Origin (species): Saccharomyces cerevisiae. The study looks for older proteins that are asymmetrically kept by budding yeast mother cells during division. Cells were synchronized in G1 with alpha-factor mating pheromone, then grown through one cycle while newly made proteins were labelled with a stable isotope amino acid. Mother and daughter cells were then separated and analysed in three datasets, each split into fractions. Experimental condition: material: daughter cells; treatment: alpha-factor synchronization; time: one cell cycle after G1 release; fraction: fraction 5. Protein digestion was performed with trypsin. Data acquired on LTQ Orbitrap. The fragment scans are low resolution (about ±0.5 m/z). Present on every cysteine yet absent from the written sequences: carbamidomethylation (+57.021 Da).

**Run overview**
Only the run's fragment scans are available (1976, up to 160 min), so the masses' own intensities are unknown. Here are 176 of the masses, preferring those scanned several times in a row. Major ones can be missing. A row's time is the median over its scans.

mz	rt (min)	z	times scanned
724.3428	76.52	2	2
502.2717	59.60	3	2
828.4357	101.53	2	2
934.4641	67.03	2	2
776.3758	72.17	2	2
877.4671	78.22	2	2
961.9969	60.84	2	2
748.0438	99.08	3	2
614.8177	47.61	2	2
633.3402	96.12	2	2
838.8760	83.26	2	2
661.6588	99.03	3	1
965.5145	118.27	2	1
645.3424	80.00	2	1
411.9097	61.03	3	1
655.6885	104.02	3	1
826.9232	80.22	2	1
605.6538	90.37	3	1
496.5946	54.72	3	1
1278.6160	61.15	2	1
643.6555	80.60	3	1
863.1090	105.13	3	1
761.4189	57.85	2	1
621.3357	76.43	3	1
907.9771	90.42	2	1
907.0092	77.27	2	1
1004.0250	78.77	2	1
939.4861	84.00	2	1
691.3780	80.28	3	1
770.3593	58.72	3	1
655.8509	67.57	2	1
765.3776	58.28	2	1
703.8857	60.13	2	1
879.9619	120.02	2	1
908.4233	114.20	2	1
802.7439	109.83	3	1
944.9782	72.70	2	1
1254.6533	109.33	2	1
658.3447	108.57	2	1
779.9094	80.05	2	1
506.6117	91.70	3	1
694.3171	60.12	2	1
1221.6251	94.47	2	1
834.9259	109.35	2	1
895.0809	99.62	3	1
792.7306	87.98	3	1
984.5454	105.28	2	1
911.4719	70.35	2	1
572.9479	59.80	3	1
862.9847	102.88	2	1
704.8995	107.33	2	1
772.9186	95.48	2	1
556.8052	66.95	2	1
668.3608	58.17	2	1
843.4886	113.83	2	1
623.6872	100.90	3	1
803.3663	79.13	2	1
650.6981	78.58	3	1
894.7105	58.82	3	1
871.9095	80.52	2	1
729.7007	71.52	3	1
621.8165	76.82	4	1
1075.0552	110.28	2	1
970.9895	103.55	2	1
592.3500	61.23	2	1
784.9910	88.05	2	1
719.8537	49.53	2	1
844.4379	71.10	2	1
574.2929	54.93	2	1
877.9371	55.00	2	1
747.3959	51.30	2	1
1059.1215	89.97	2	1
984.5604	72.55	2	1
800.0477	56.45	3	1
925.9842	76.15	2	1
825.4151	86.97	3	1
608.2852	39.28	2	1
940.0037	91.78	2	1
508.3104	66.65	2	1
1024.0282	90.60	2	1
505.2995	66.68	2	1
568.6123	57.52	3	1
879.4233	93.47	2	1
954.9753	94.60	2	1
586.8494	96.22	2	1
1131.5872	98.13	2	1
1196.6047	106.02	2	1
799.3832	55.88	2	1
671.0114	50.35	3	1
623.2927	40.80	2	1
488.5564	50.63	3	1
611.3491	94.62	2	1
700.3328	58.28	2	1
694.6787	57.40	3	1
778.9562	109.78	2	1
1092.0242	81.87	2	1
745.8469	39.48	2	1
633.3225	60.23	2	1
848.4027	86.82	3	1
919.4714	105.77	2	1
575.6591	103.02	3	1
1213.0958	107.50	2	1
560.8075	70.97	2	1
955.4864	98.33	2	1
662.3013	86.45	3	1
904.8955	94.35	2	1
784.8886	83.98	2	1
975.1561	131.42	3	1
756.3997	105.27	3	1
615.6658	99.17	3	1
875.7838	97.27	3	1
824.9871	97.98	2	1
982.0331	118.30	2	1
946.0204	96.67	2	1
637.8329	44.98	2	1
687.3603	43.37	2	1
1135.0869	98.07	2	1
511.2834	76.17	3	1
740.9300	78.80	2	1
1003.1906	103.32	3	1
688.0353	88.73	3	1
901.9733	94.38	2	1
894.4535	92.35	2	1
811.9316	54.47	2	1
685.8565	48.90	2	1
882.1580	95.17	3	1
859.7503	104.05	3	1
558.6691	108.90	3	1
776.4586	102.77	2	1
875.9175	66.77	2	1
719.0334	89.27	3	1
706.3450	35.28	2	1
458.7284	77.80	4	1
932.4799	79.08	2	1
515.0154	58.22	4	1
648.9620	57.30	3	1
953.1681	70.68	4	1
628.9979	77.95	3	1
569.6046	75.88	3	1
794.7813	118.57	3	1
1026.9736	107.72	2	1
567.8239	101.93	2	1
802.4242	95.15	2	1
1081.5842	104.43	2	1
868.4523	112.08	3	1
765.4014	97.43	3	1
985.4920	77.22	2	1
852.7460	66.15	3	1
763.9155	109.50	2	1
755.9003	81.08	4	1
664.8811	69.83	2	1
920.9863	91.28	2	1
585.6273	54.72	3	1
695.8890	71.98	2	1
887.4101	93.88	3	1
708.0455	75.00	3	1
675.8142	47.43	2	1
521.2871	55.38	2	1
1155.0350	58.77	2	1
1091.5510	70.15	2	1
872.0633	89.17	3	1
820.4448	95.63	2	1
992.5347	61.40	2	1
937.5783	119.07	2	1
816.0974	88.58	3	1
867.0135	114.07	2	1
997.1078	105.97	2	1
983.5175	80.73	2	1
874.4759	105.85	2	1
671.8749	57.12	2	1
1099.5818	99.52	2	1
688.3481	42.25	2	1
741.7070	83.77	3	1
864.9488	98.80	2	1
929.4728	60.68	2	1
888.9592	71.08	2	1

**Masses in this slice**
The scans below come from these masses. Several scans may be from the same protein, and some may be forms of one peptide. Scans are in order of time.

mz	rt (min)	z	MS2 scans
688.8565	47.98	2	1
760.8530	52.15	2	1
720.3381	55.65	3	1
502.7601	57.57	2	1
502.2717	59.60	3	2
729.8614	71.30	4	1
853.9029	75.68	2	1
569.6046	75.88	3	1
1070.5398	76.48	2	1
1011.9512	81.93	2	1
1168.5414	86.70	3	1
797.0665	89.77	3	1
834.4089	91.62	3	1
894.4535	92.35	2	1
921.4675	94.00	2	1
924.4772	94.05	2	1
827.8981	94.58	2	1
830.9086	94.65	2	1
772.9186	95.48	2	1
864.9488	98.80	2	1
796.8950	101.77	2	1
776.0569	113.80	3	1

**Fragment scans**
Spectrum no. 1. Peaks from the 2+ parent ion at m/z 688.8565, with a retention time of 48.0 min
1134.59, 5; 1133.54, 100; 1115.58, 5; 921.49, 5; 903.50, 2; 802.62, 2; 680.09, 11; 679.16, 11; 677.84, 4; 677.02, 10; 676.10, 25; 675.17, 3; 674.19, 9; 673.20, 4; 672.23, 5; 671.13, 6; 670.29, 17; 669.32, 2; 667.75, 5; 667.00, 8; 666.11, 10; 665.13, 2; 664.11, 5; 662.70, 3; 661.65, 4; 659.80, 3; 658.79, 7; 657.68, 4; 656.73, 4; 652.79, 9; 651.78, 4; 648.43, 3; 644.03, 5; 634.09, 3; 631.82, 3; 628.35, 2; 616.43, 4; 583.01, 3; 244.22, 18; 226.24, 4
Possible identities:
* LVFNTADEKDPK [very strong]
Identified fragments: 226.24 (y2-H2O+) | 244.22 (y2+) | 583.01 (y10++) | 616.43 (y5+) | 628.35 (b6-H2O+) | 680.09 (precursor-H2O++) | 802.62 (y7+) | 903.50 (y8+) | 1115.58 (b10-H2O+) | 1133.54 (b10+) | 1134.59 (b10+ M+1)

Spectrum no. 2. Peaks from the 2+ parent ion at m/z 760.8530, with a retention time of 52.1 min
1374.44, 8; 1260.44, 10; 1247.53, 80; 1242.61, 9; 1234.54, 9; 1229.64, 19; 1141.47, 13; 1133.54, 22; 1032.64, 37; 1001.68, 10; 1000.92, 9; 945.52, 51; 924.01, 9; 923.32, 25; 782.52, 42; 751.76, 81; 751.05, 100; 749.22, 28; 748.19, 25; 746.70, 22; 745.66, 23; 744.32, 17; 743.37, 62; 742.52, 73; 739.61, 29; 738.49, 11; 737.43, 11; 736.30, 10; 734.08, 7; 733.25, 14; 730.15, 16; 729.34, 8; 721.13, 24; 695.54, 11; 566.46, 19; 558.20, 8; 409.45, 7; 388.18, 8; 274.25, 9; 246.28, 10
Possible identities:
* CINTSYSEGELNK(+6) [very strong]
Identified fragments: 246.28 (a2+) | 274.25 (b2+) | 388.18 (b3+) | 558.20 (b5-H2O+) | 566.46 (y5+) | 695.54 (y6+) | 739.61 (b6+) | 751.76 (precursor-H2O++) | 782.52 (y7+) | 945.52 (y8+) | 1032.64 (y9+) | 1133.54 (y10+) | 1141.47 (b10+) | 1229.64 (y11-H2O+) | 1247.53 (y11+)

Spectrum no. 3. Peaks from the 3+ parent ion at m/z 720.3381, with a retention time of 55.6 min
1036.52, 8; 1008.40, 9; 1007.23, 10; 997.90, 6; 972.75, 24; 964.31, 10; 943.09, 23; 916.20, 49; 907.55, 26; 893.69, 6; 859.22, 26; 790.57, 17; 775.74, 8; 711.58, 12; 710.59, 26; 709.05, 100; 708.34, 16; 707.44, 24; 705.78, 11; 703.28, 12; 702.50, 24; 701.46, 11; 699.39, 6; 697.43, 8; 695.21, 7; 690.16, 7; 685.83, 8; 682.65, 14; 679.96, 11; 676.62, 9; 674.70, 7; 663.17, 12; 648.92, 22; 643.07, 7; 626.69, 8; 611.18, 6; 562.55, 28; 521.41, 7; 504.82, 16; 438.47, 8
Possible identities:
* NTINHNLNDDDEDKFNLK [very strong]
Identified fragments: 504.82 (y8++) | 521.41 (y4+) | 562.55 (y9++) | 648.92 (y16+++) | 682.65 (y17+++) | 790.57 (y13++) | 859.22 (y14++) | 916.20 (y15++) | 972.75 (y16++) | 997.90 (b17-H2O++) | 1007.23 (b17++) | 1036.52 (b9+)

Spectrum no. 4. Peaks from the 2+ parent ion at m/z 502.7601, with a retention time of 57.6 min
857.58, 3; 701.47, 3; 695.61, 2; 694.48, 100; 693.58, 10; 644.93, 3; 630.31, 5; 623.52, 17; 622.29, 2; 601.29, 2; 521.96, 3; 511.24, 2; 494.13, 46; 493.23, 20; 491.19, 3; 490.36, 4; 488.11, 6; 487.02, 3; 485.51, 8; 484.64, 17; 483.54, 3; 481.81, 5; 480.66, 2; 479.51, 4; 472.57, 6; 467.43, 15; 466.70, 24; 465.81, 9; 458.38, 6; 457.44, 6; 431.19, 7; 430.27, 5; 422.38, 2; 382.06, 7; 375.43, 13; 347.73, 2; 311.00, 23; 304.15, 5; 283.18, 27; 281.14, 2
Possible identities:
* FYAELAER(+6) [very strong]
Identified fragments: 283.18 (a2+) | 311.00 (b2+) | 382.06 (b3+) | 493.23 (b4-H2O+) | 511.24 (b4+) | 623.52 (y5+) | 694.48 (y6+) | 695.61 (y6+ M+1)

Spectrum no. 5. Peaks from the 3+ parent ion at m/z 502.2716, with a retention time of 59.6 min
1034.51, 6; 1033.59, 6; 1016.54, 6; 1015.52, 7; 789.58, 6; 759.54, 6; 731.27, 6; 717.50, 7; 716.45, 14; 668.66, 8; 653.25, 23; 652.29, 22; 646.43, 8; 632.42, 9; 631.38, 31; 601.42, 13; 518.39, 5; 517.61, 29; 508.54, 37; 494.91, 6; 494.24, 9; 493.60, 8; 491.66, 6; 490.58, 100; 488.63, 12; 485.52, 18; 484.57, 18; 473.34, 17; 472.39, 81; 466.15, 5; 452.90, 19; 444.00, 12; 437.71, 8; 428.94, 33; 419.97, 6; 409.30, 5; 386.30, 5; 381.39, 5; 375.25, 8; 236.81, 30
Possible identities:
* FKEILGTDEPTVR [very strong]
Identified fragments: 236.81 (y4++) | 375.25 (y3+) | 386.30 (b7-H2O++) | 409.30 (y7++) | 428.94 (y8-H2O++) | 437.71 (y8++) | 444.00 (b8-H2O++) | 452.90 (b8++) | 472.39 (y4+) | 473.34 (y4+ M+1) | 485.52 (y9-H2O++) | 494.24 (y9++) | 508.54 (b9-H2O++) | 517.61 (b9++) | 518.39 (b4+) | 601.42 (y5+) | 631.38 (b5+) | 632.42 (b5+ M+1) | 716.45 (y6+) | 717.50 (y6+ M+1) | 789.58 (b7+) | 1015.52 (b9-H2O+) | 1033.59 (b9+)

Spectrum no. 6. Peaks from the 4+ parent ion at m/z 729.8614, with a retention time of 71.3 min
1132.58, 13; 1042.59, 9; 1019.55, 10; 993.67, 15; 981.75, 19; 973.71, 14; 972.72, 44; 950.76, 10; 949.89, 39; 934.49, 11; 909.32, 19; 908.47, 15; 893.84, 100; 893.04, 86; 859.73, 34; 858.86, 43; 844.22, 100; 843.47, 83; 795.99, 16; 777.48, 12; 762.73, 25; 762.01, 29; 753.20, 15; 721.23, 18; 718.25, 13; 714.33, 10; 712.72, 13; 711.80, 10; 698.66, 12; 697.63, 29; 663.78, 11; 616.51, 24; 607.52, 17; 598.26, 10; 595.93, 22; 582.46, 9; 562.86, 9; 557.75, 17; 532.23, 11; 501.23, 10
Possible identities:
* SKNDSPSDTSIVYETVIHDNDLNKPK [strong]
Identified fragments: 532.23 (b5+) | 562.86 (y14+++) | 582.46 (y5-NH3+) | 595.93 (y15+++) | 616.51 (b12++) | 714.33 (y6+) | 762.01 (y13++) | 762.73 (b14++) | 795.99 (y21+++) | 843.47 (y14++) | 893.04 (y15++) | 949.89 (y16++) | 1019.55 (b10+) | 1132.58 (b11+)

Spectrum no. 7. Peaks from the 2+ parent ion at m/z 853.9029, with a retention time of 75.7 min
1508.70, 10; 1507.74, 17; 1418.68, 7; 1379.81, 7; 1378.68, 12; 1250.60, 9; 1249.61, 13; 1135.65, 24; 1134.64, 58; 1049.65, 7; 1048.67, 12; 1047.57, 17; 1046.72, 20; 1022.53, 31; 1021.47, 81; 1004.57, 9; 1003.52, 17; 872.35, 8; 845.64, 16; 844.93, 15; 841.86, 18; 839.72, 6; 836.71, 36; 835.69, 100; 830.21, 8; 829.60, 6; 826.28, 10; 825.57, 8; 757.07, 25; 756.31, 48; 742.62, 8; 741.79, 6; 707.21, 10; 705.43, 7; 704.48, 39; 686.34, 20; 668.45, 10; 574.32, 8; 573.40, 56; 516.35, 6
Possible identities:
* AKEEDIWMMGNINR [very strong]
Identified fragments: 516.35 (y4+) | 573.40 (y5+) | 574.32 (y5+ M+1) | 668.45 (b6-H2O+) | 686.34 (b6+) | 704.48 (y6+) | 705.43 (y6+ M+1) | 835.69 (y7+) | 836.71 (y7+ M+1) | 844.93 (precursor-H2O++) | 872.35 (b7+) | 1003.52 (b8+) | 1004.57 (b8+ M+1) | 1021.47 (y8+) | 1022.53 (y8+ M+1) | 1134.64 (y9+) | 1135.65 (y9+ M+1) | 1249.61 (y10+) | 1250.60 (y10+ M+1) | 1378.68 (y11+) | 1379.81 (y11+ M+1) | 1418.68 (b12+) | 1507.74 (y12+) | 1508.70 (y12+ M+1)

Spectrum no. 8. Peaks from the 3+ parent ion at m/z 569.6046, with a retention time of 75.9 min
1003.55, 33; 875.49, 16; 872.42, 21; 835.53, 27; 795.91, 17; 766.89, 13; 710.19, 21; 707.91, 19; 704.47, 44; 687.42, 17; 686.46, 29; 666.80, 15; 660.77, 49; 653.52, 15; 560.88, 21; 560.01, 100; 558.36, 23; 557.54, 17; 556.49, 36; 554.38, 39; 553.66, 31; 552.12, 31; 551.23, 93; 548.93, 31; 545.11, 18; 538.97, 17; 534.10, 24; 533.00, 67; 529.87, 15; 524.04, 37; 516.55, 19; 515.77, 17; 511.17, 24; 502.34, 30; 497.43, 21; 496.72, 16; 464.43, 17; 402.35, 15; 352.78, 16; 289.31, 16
The same neutral mass as scan 7, at another charge and at about the same time. Shared peaks include that scan's b6+, b7+, b8+, y6+ and y7+.
Possible identities:
* AKEEDIWMMGNINR [very strong]
Identified fragments: 289.31 (y2+) | 352.78 (y6++) | 402.35 (y3+) | 502.34 (b8++) | 653.52 (b11++) | 686.46 (b6+) | 704.47 (y6+) | 710.19 (b12++) | 766.89 (b13++) | 835.53 (y7+) | 872.42 (b7+) | 1003.55 (b8+)

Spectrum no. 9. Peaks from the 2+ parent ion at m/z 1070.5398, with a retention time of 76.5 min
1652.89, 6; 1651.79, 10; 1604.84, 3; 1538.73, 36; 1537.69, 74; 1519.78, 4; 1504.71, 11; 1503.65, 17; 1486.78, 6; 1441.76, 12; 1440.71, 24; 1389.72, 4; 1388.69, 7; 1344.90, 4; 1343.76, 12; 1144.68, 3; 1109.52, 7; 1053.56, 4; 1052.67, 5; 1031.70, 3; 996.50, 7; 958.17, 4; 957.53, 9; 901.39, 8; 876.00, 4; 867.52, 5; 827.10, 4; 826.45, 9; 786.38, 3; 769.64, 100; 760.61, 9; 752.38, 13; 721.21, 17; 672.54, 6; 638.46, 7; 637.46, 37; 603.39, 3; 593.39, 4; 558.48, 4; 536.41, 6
Possible identities:
* LLYVNPPPHLEDDTPYTR [very strong]
Identified fragments: 536.41 (y4+) | 603.39 (b5+) | 637.46 (y5+) | 638.46 (y5+ M+1) | 721.21 (y12++) | 752.38 (y6+) | 760.61 (y13-H2O++) | 769.64 (y13++) | 826.45 (y14++) | 867.52 (y7+) | 876.00 (y15++) | 957.53 (y16++) | 996.50 (y8+) | 1031.70 (b9+) | 1109.52 (y9+) | 1144.68 (b10+) | 1343.76 (y11+) | 1344.90 (y11+ M+1) | 1388.69 (b12+) | 1389.72 (b12+ M+1) | 1440.71 (y12+) | 1441.76 (y12+ M+1) | 1486.78 (b13-NH3+) | 1503.65 (b13+) | 1504.71 (b13+ M+1) | 1519.78 (y13-H2O+) | 1537.69 (y13+) | 1538.73 (y13+ M+1) | 1604.84 (b14+) | 1651.79 (y14+) | 1652.89 (y14+ M+1)

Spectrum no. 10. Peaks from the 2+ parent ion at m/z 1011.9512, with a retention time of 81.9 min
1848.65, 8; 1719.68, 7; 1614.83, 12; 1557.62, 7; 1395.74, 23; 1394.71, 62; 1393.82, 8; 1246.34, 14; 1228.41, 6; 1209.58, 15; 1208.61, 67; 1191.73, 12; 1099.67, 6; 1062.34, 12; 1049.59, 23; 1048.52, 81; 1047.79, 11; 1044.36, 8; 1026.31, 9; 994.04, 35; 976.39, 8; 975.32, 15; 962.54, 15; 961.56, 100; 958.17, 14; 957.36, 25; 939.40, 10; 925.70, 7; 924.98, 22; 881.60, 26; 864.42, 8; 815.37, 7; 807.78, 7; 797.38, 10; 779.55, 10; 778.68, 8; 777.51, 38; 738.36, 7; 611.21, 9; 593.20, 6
Possible identities:
* SSSFGYWCSPSPEQLER(+6) [very strong]
Identified fragments: 611.21 (b6-H2O+) | 777.51 (y6+) | 778.68 (y6+ M+1) | 779.55 (y12++) | 797.38 (b7-H2O+) | 807.78 (y13++) | 815.37 (b7+) | 864.42 (y7+) | 881.60 (y14++) | 924.98 (y15++) | 957.36 (b8-H2O+) | 958.17 (b8-H2O+ M+1) | 961.56 (y8+) | 962.54 (y8+ M+1) | 975.32 (b8+) | 976.39 (b8+ M+1) | 1044.36 (b9-H2O+) | 1048.52 (y9+) | 1049.59 (y9+ M+1) | 1062.34 (b9+) | 1208.61 (y10+) | 1209.58 (y10+ M+1) | 1228.41 (b11-H2O+) | 1246.34 (b11+) | 1394.71 (y11+) | 1395.74 (y11+ M+1) | 1557.62 (y12+) | 1614.83 (y13+) | 1848.65 (y15+)

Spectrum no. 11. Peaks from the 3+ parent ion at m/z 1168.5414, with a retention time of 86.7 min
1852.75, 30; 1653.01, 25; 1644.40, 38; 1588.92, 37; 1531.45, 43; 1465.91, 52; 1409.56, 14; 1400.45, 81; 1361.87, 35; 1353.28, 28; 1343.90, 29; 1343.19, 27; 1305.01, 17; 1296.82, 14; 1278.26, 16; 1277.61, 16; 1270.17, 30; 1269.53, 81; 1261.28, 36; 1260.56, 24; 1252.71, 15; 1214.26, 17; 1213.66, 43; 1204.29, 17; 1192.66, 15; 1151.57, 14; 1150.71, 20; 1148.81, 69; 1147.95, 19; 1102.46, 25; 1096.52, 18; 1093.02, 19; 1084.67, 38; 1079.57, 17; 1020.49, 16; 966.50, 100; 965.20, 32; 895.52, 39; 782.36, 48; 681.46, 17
Possible identities:
* AQQDMMNMQLQQQNQHQNDLIALTNQYEK [very strong]
Identified fragments: 681.46 (y5+) | 782.36 (y6+) | 895.52 (y7+) | 965.20 (y16++) | 966.50 (y8+) | 1079.57 (y9+) | 1093.02 (y18++) | 1102.46 (y27+++) | 1192.66 (y10+) | 1204.29 (b20-H2O++) | 1213.66 (y20++) | 1260.56 (b21-H2O++) | 1269.53 (b21++) | 1277.61 (y21++) | 1305.01 (b22++) | 1343.19 (y22++) | 1361.87 (b23++) | 1400.45 (y23++) | 1465.91 (y24++) | 1531.45 (y25++) | 1588.92 (y26++) | 1653.01 (y27++)

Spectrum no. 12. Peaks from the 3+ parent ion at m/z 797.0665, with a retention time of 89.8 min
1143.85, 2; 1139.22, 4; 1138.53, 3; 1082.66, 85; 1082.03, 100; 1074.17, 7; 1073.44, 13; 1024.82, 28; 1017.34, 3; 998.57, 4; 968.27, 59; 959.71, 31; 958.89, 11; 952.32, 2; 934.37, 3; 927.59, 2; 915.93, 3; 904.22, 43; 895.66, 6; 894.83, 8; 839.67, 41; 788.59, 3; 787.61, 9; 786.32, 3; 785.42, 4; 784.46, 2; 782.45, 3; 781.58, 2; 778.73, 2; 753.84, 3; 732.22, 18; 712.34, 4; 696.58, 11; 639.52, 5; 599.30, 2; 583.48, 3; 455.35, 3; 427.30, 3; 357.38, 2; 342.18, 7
Possible identities:
* IIDIQESQANCSHFFIEPLK [very strong]
Identified fragments: 342.18 (b3+) | 357.38 (y3+) | 455.35 (b4+) | 583.48 (b5+) | 599.30 (y5+) | 639.52 (y10++) | 696.58 (y11++) | 712.34 (b6+) | 732.22 (y12++) | 782.45 (b7-NH3+) | 839.67 (y14++) | 894.83 (y15-H2O++) | 904.22 (y15++) | 927.59 (b8+) | 958.89 (y16-H2O++) | 968.27 (y16++) | 998.57 (b9+) | 1024.82 (y17++) | 1073.44 (y18-H2O++ or y18-NH3++) | 1082.03 (y18++) | 1138.53 (y19++)

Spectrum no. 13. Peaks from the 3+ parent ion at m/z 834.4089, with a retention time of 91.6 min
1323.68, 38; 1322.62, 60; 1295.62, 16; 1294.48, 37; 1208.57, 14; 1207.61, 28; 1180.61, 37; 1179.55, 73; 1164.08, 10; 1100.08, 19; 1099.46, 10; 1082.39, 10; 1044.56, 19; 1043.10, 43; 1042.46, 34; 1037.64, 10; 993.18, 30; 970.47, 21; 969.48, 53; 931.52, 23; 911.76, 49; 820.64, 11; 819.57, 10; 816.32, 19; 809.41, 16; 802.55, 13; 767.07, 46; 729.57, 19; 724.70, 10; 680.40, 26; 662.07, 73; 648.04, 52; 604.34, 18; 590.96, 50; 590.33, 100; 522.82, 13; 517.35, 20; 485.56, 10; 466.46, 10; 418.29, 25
Possible identities:
* LPHQQVVELYDPICEYVNER [very strong]
Identified fragments: 418.29 (y3+) | 466.46 (b8++) | 485.56 (y7++) | 517.35 (y4+) | 522.82 (b9++) | 590.33 (y9++) | 604.34 (b5+ or b10++) | 648.04 (y10++) | 662.07 (b11++) | 680.40 (y5+) | 729.57 (y11++) | 767.07 (b13++) | 802.55 (b7+) | 809.41 (y6+) | 911.76 (b15++) | 931.52 (b8+) | 969.48 (y7+) | 970.47 (y7+ M+1) | 993.18 (b16++) | 1042.46 (b17++) | 1044.56 (b9+) | 1082.39 (y8+) | 1099.46 (b18++) | 1164.08 (b19++) | 1179.55 (y9+) | 1180.61 (y9+ M+1) | 1207.61 (b10+) | 1208.57 (b10+ M+1) | 1294.48 (y10+) | 1295.62 (y10+ M+1) | 1322.62 (b11+) | 1323.68 (b11+ M+1)

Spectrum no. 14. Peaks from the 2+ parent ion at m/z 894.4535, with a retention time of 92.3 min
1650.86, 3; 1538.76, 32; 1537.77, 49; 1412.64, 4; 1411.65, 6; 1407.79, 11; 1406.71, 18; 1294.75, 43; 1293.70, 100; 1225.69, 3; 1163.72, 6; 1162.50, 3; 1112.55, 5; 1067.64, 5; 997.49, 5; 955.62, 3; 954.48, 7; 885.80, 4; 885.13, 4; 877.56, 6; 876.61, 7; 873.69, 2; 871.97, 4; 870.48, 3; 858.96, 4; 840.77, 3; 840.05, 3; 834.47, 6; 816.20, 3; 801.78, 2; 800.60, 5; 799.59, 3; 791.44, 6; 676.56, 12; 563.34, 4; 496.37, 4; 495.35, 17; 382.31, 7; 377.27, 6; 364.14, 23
Possible identities:
* HIMLPELYDIADTTR [very strong]
Identified fragments: 364.14 (b3-H2O+) | 377.27 (y3+) | 382.31 (b3+) | 495.35 (b4+) | 496.37 (b4+ M+1) | 563.34 (y5+) | 676.56 (y6+) | 791.44 (y7+) | 834.47 (b7+) | 954.48 (y8+) | 955.62 (y8+ M+1) | 997.49 (b8+) | 1067.64 (y9+) | 1112.55 (b9+) | 1225.69 (b10+) | 1293.70 (y11+) | 1294.75 (y11+ M+1) | 1406.71 (y12+) | 1407.79 (y12+ M+1) | 1411.65 (b12+) | 1412.64 (b12+ M+1) | 1537.77 (y13+) | 1538.76 (y13+ M+1) | 1650.86 (y14+)

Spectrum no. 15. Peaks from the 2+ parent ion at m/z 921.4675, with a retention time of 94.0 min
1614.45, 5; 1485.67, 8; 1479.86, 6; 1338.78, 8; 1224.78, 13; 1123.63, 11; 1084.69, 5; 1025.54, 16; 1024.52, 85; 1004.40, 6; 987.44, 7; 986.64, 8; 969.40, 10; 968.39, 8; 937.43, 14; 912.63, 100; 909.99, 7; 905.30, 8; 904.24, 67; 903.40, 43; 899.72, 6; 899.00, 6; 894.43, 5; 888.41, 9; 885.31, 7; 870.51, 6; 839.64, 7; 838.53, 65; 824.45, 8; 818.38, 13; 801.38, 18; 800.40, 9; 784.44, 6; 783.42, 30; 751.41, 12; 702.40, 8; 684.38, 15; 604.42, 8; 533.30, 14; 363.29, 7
Possible identities:
* QVEFNTVSVSFAGLSEK [very strong]
Identified fragments: 363.29 (y3+) | 533.30 (y5+) | 604.42 (y6+) | 702.40 (b6-NH3+) | 751.41 (y7+) | 800.40 (b7-H2O+) | 801.38 (b7-NH3+) | 818.38 (b7+) | 838.53 (y8+) | 839.64 (y8+ M+1) | 888.41 (b8-NH3+) | 912.63 (precursor-H2O++) | 937.43 (y9+) | 986.64 (b9-H2O+) | 1004.40 (b9+) | 1024.52 (y10+) | 1025.54 (y10+ M+1) | 1123.63 (y11+) | 1224.78 (y12+) | 1479.86 (b14+) | 1485.67 (y14+)

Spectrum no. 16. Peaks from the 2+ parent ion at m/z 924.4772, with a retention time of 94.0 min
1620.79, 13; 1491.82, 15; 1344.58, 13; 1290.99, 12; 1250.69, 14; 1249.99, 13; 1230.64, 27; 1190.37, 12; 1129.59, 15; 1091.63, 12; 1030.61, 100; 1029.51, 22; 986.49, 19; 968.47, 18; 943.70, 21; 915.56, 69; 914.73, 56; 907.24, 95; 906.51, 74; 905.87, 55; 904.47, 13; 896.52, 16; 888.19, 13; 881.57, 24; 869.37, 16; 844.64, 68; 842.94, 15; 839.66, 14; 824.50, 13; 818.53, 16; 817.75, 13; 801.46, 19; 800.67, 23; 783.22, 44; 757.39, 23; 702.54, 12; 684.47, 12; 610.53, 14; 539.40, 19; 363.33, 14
Compared with scan 15, this peptide measures about 6.02 Da heavier. Shared peaks include scan 15's b7+. Moved by the same mass: that scan's y5+ to 539.40, y6+ to 610.53, y7+ to 757.39, y8+ to 844.64, y9+ to 943.70.
Possible identities:
* QVEFNTVSVSFAGLSEK(+6) [very strong]
Identified fragments: 539.40 (y5+) | 610.53 (y6+) | 702.54 (b6-NH3+) | 757.39 (y7+) | 818.53 (b7+) | 844.64 (y8+) | 915.56 (precursor-H2O++) | 943.70 (y9+) | 986.49 (b9-H2O+) | 1030.61 (y10+) | 1091.63 (b10+) | 1129.59 (y11+) | 1230.64 (y12+) | 1344.58 (y13+) | 1491.82 (y14+) | 1620.79 (y15+)

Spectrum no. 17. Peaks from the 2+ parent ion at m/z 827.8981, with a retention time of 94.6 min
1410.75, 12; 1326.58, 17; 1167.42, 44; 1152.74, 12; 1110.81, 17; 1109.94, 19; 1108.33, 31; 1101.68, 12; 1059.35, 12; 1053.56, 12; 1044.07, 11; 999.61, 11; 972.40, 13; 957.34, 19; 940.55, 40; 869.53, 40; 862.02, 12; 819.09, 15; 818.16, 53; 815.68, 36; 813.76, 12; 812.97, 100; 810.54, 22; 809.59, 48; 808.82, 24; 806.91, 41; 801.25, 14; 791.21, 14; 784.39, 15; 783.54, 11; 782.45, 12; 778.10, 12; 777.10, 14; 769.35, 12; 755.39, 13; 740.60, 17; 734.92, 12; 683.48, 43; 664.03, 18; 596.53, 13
Possible identities:
* IMGWNLASVSEEYR [very strong]
Identified fragments: 596.53 (y4+) | 683.48 (y5+) | 769.35 (b7-NH3+) | 782.45 (y6+) | 869.53 (y7+) | 940.55 (y8+) | 1053.56 (y9+) | 1167.42 (y10+) | 1410.75 (y12+)

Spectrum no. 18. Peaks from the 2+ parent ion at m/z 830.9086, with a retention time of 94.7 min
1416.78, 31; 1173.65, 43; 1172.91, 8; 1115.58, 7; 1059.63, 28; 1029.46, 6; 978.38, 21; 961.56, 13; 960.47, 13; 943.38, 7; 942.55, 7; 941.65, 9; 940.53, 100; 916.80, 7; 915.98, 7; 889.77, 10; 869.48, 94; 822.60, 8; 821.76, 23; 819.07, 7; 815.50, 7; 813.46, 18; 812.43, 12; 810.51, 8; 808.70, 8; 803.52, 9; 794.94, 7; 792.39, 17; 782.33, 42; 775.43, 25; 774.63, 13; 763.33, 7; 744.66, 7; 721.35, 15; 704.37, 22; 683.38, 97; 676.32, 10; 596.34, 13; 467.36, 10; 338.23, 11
Possible identities:
* IMGWNLASVSEEYR(+6) [weak]
Identified fragments: 774.63 (y13++) | 821.76 (precursor-H2O++) | 1059.63 (y9+ or b10+) | 1173.65 (y10+) | 1416.78 (y12+)

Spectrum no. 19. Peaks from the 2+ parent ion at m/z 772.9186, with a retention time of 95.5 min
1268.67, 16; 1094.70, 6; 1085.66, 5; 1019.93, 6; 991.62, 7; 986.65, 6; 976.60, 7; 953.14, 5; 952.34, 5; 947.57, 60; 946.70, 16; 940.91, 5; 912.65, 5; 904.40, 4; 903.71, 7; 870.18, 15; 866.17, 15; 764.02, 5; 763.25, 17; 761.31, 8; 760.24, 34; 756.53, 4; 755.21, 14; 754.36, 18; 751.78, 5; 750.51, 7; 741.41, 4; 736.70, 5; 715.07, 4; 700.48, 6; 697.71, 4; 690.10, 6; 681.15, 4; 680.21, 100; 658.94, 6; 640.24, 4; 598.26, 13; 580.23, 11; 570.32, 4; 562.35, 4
Possible identities:
* YISSFPEGLVEAVK(+6) [weak]
Identified fragments: 570.32 (a5+) | 580.23 (b5-H2O+) | 598.26 (b5+) | 947.57 (y9+) | 976.60 (b9-H2O+) | 1094.70 (y10+) | 1268.67 (y12+)

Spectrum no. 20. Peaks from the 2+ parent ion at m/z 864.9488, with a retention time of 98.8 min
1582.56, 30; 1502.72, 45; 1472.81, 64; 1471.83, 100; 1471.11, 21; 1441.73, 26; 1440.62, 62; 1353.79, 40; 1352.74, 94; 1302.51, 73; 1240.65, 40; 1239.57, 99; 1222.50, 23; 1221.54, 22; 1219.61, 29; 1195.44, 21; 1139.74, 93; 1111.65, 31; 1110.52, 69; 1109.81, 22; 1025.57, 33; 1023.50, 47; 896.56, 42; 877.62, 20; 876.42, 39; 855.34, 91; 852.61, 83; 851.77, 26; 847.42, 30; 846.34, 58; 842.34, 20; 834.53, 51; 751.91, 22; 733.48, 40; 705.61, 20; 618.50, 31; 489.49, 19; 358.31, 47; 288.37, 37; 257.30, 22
Possible identities:
* IISLYNEYNELMVK [very strong]
Identified fragments: 733.48 (y6+) | 751.91 (y12++) | 896.56 (y7+) | 1025.57 (y8+) | 1110.52 (b9+) | 1111.65 (b9+ M+1) | 1139.74 (y9+) | 1221.54 (b10-H2O+) | 1222.50 (b10-NH3+) | 1239.57 (b10+) | 1240.65 (b10+ M+1) | 1302.51 (y10+) | 1352.74 (b11+) | 1353.79 (b11+ M+1) | 1502.72 (y12+)

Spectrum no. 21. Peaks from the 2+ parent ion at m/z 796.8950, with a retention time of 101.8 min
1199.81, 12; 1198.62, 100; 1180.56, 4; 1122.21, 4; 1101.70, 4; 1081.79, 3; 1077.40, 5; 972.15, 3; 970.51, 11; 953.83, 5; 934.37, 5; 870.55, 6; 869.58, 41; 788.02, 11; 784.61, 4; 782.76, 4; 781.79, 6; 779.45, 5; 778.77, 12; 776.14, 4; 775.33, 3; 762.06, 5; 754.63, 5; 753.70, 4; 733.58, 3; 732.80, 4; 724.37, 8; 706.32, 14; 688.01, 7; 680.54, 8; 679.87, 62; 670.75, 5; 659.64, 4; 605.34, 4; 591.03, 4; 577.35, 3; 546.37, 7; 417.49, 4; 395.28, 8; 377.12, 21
Possible identities:
* FSCPMTPLLEELR [very strong]
Identified fragments: 377.12 (b3-H2O+) | 395.28 (b3+) | 417.49 (y3+) | 546.37 (y4+) | 605.34 (b5-H2O+) | 679.87 (y11++) | 706.32 (b6-H2O+) | 724.37 (b6+) | 754.63 (y6-H2O+) | 788.02 (precursor-H2O++) | 869.58 (y7+) | 870.55 (y7+ M+1) | 934.37 (b8+) | 970.51 (y8+) | 1101.70 (y9+) | 1180.56 (y10-H2O+) | 1198.62 (y10+) | 1199.81 (y10+ M+1)

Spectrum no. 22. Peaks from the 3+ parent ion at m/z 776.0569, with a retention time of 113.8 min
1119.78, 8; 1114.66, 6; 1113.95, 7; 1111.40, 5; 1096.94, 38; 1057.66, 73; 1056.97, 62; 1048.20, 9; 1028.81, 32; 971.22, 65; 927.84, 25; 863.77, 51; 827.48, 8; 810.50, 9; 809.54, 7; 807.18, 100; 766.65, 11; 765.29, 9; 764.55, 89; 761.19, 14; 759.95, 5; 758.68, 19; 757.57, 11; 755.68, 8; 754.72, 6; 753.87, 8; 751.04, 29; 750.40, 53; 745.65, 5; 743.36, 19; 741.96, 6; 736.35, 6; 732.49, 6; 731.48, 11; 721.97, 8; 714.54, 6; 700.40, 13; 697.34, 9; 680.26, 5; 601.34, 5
Possible identities:
* VNGDSQILGNELCVILHGMEK [strong]
Identified fragments: 697.34 (b7-NH3+ or y6-NH3+) | 721.97 (y12++) | 743.36 (y20+++) | 750.40 (y13++ or b14++) | 807.18 (y14++ or b15++) | 810.50 (b8-NH3+ or y7-NH3+) | 827.48 (y7+ or b8+) | 863.77 (y15++ or b16++) | 927.84 (y16++) | 971.22 (y17++) | 1028.81 (y18++) | 1048.20 (y19-H2O++) | 1056.97 (y19++) | 1113.95 (y20++)

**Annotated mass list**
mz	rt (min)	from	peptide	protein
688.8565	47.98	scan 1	LVFNTADEKDPK	NOP9
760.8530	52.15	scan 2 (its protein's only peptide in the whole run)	CINTSYSEGELNK(+6)	TIM10 (rests on one peptide)
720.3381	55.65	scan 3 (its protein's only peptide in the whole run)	NTINHNLNDDDEDKFNLK	PAR32 (rests on one peptide)
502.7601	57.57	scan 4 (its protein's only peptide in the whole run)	FYAELAER(+6)	COX9 (rests on one peptide)
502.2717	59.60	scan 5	FKEILGTDEPTVR	PGM1
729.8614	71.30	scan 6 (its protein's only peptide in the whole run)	SKNDSPSDTSIVYETVIHDNDLNKPK	NPL6 (rests on one peptide)
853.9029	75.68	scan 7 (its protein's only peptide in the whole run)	AKEEDIWMMGNINR	TSR3 (rests on one peptide)
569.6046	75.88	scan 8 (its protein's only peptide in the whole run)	AKEEDIWMMGNINR	TSR3 (rests on one peptide)
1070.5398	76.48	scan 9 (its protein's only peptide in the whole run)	LLYVNPPPHLEDDTPYTR	LSG1 (rests on one peptide)
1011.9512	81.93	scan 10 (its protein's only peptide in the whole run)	SSSFGYWCSPSPEQLER(+6)	NUP145 (rests on one peptide)
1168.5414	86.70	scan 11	AQQDMMNMQLQQQNQHQNDLIALTNQYEK	SLA2
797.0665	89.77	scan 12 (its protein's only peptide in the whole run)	IIDIQESQANCSHFFIEPLK	YVH1 (rests on one peptide)
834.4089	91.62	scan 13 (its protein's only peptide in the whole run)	LPHQQVVELYDPICEYVNER	INP52 (rests on one peptide)
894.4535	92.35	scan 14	HIMLPELYDIADTTR	UTP20
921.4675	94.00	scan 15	QVEFNTVSVSFAGLSEK	GSH2
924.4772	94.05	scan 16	QVEFNTVSVSFAGLSEK(+6)	GSH2
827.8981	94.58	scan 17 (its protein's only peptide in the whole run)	IMGWNLASVSEEYR	OCA1 (rests on one peptide)
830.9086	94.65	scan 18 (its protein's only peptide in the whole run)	IMGWNLASVSEEYR(+6) (only a guess)	OCA1, if the peptide is right (rests on one peptide)
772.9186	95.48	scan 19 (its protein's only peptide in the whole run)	YISSFPEGLVEAVK(+6) (uncertain)	MSH6, if the peptide is right (rests on one peptide)
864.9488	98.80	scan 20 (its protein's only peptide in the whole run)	IISLYNEYNELMVK	YKL075C (rests on one peptide)
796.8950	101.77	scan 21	FSCPMTPLLEELR	ERG7
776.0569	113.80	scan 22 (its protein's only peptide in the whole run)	VNGDSQILGNELCVILHGMEK	HSL7 (rests on one peptide)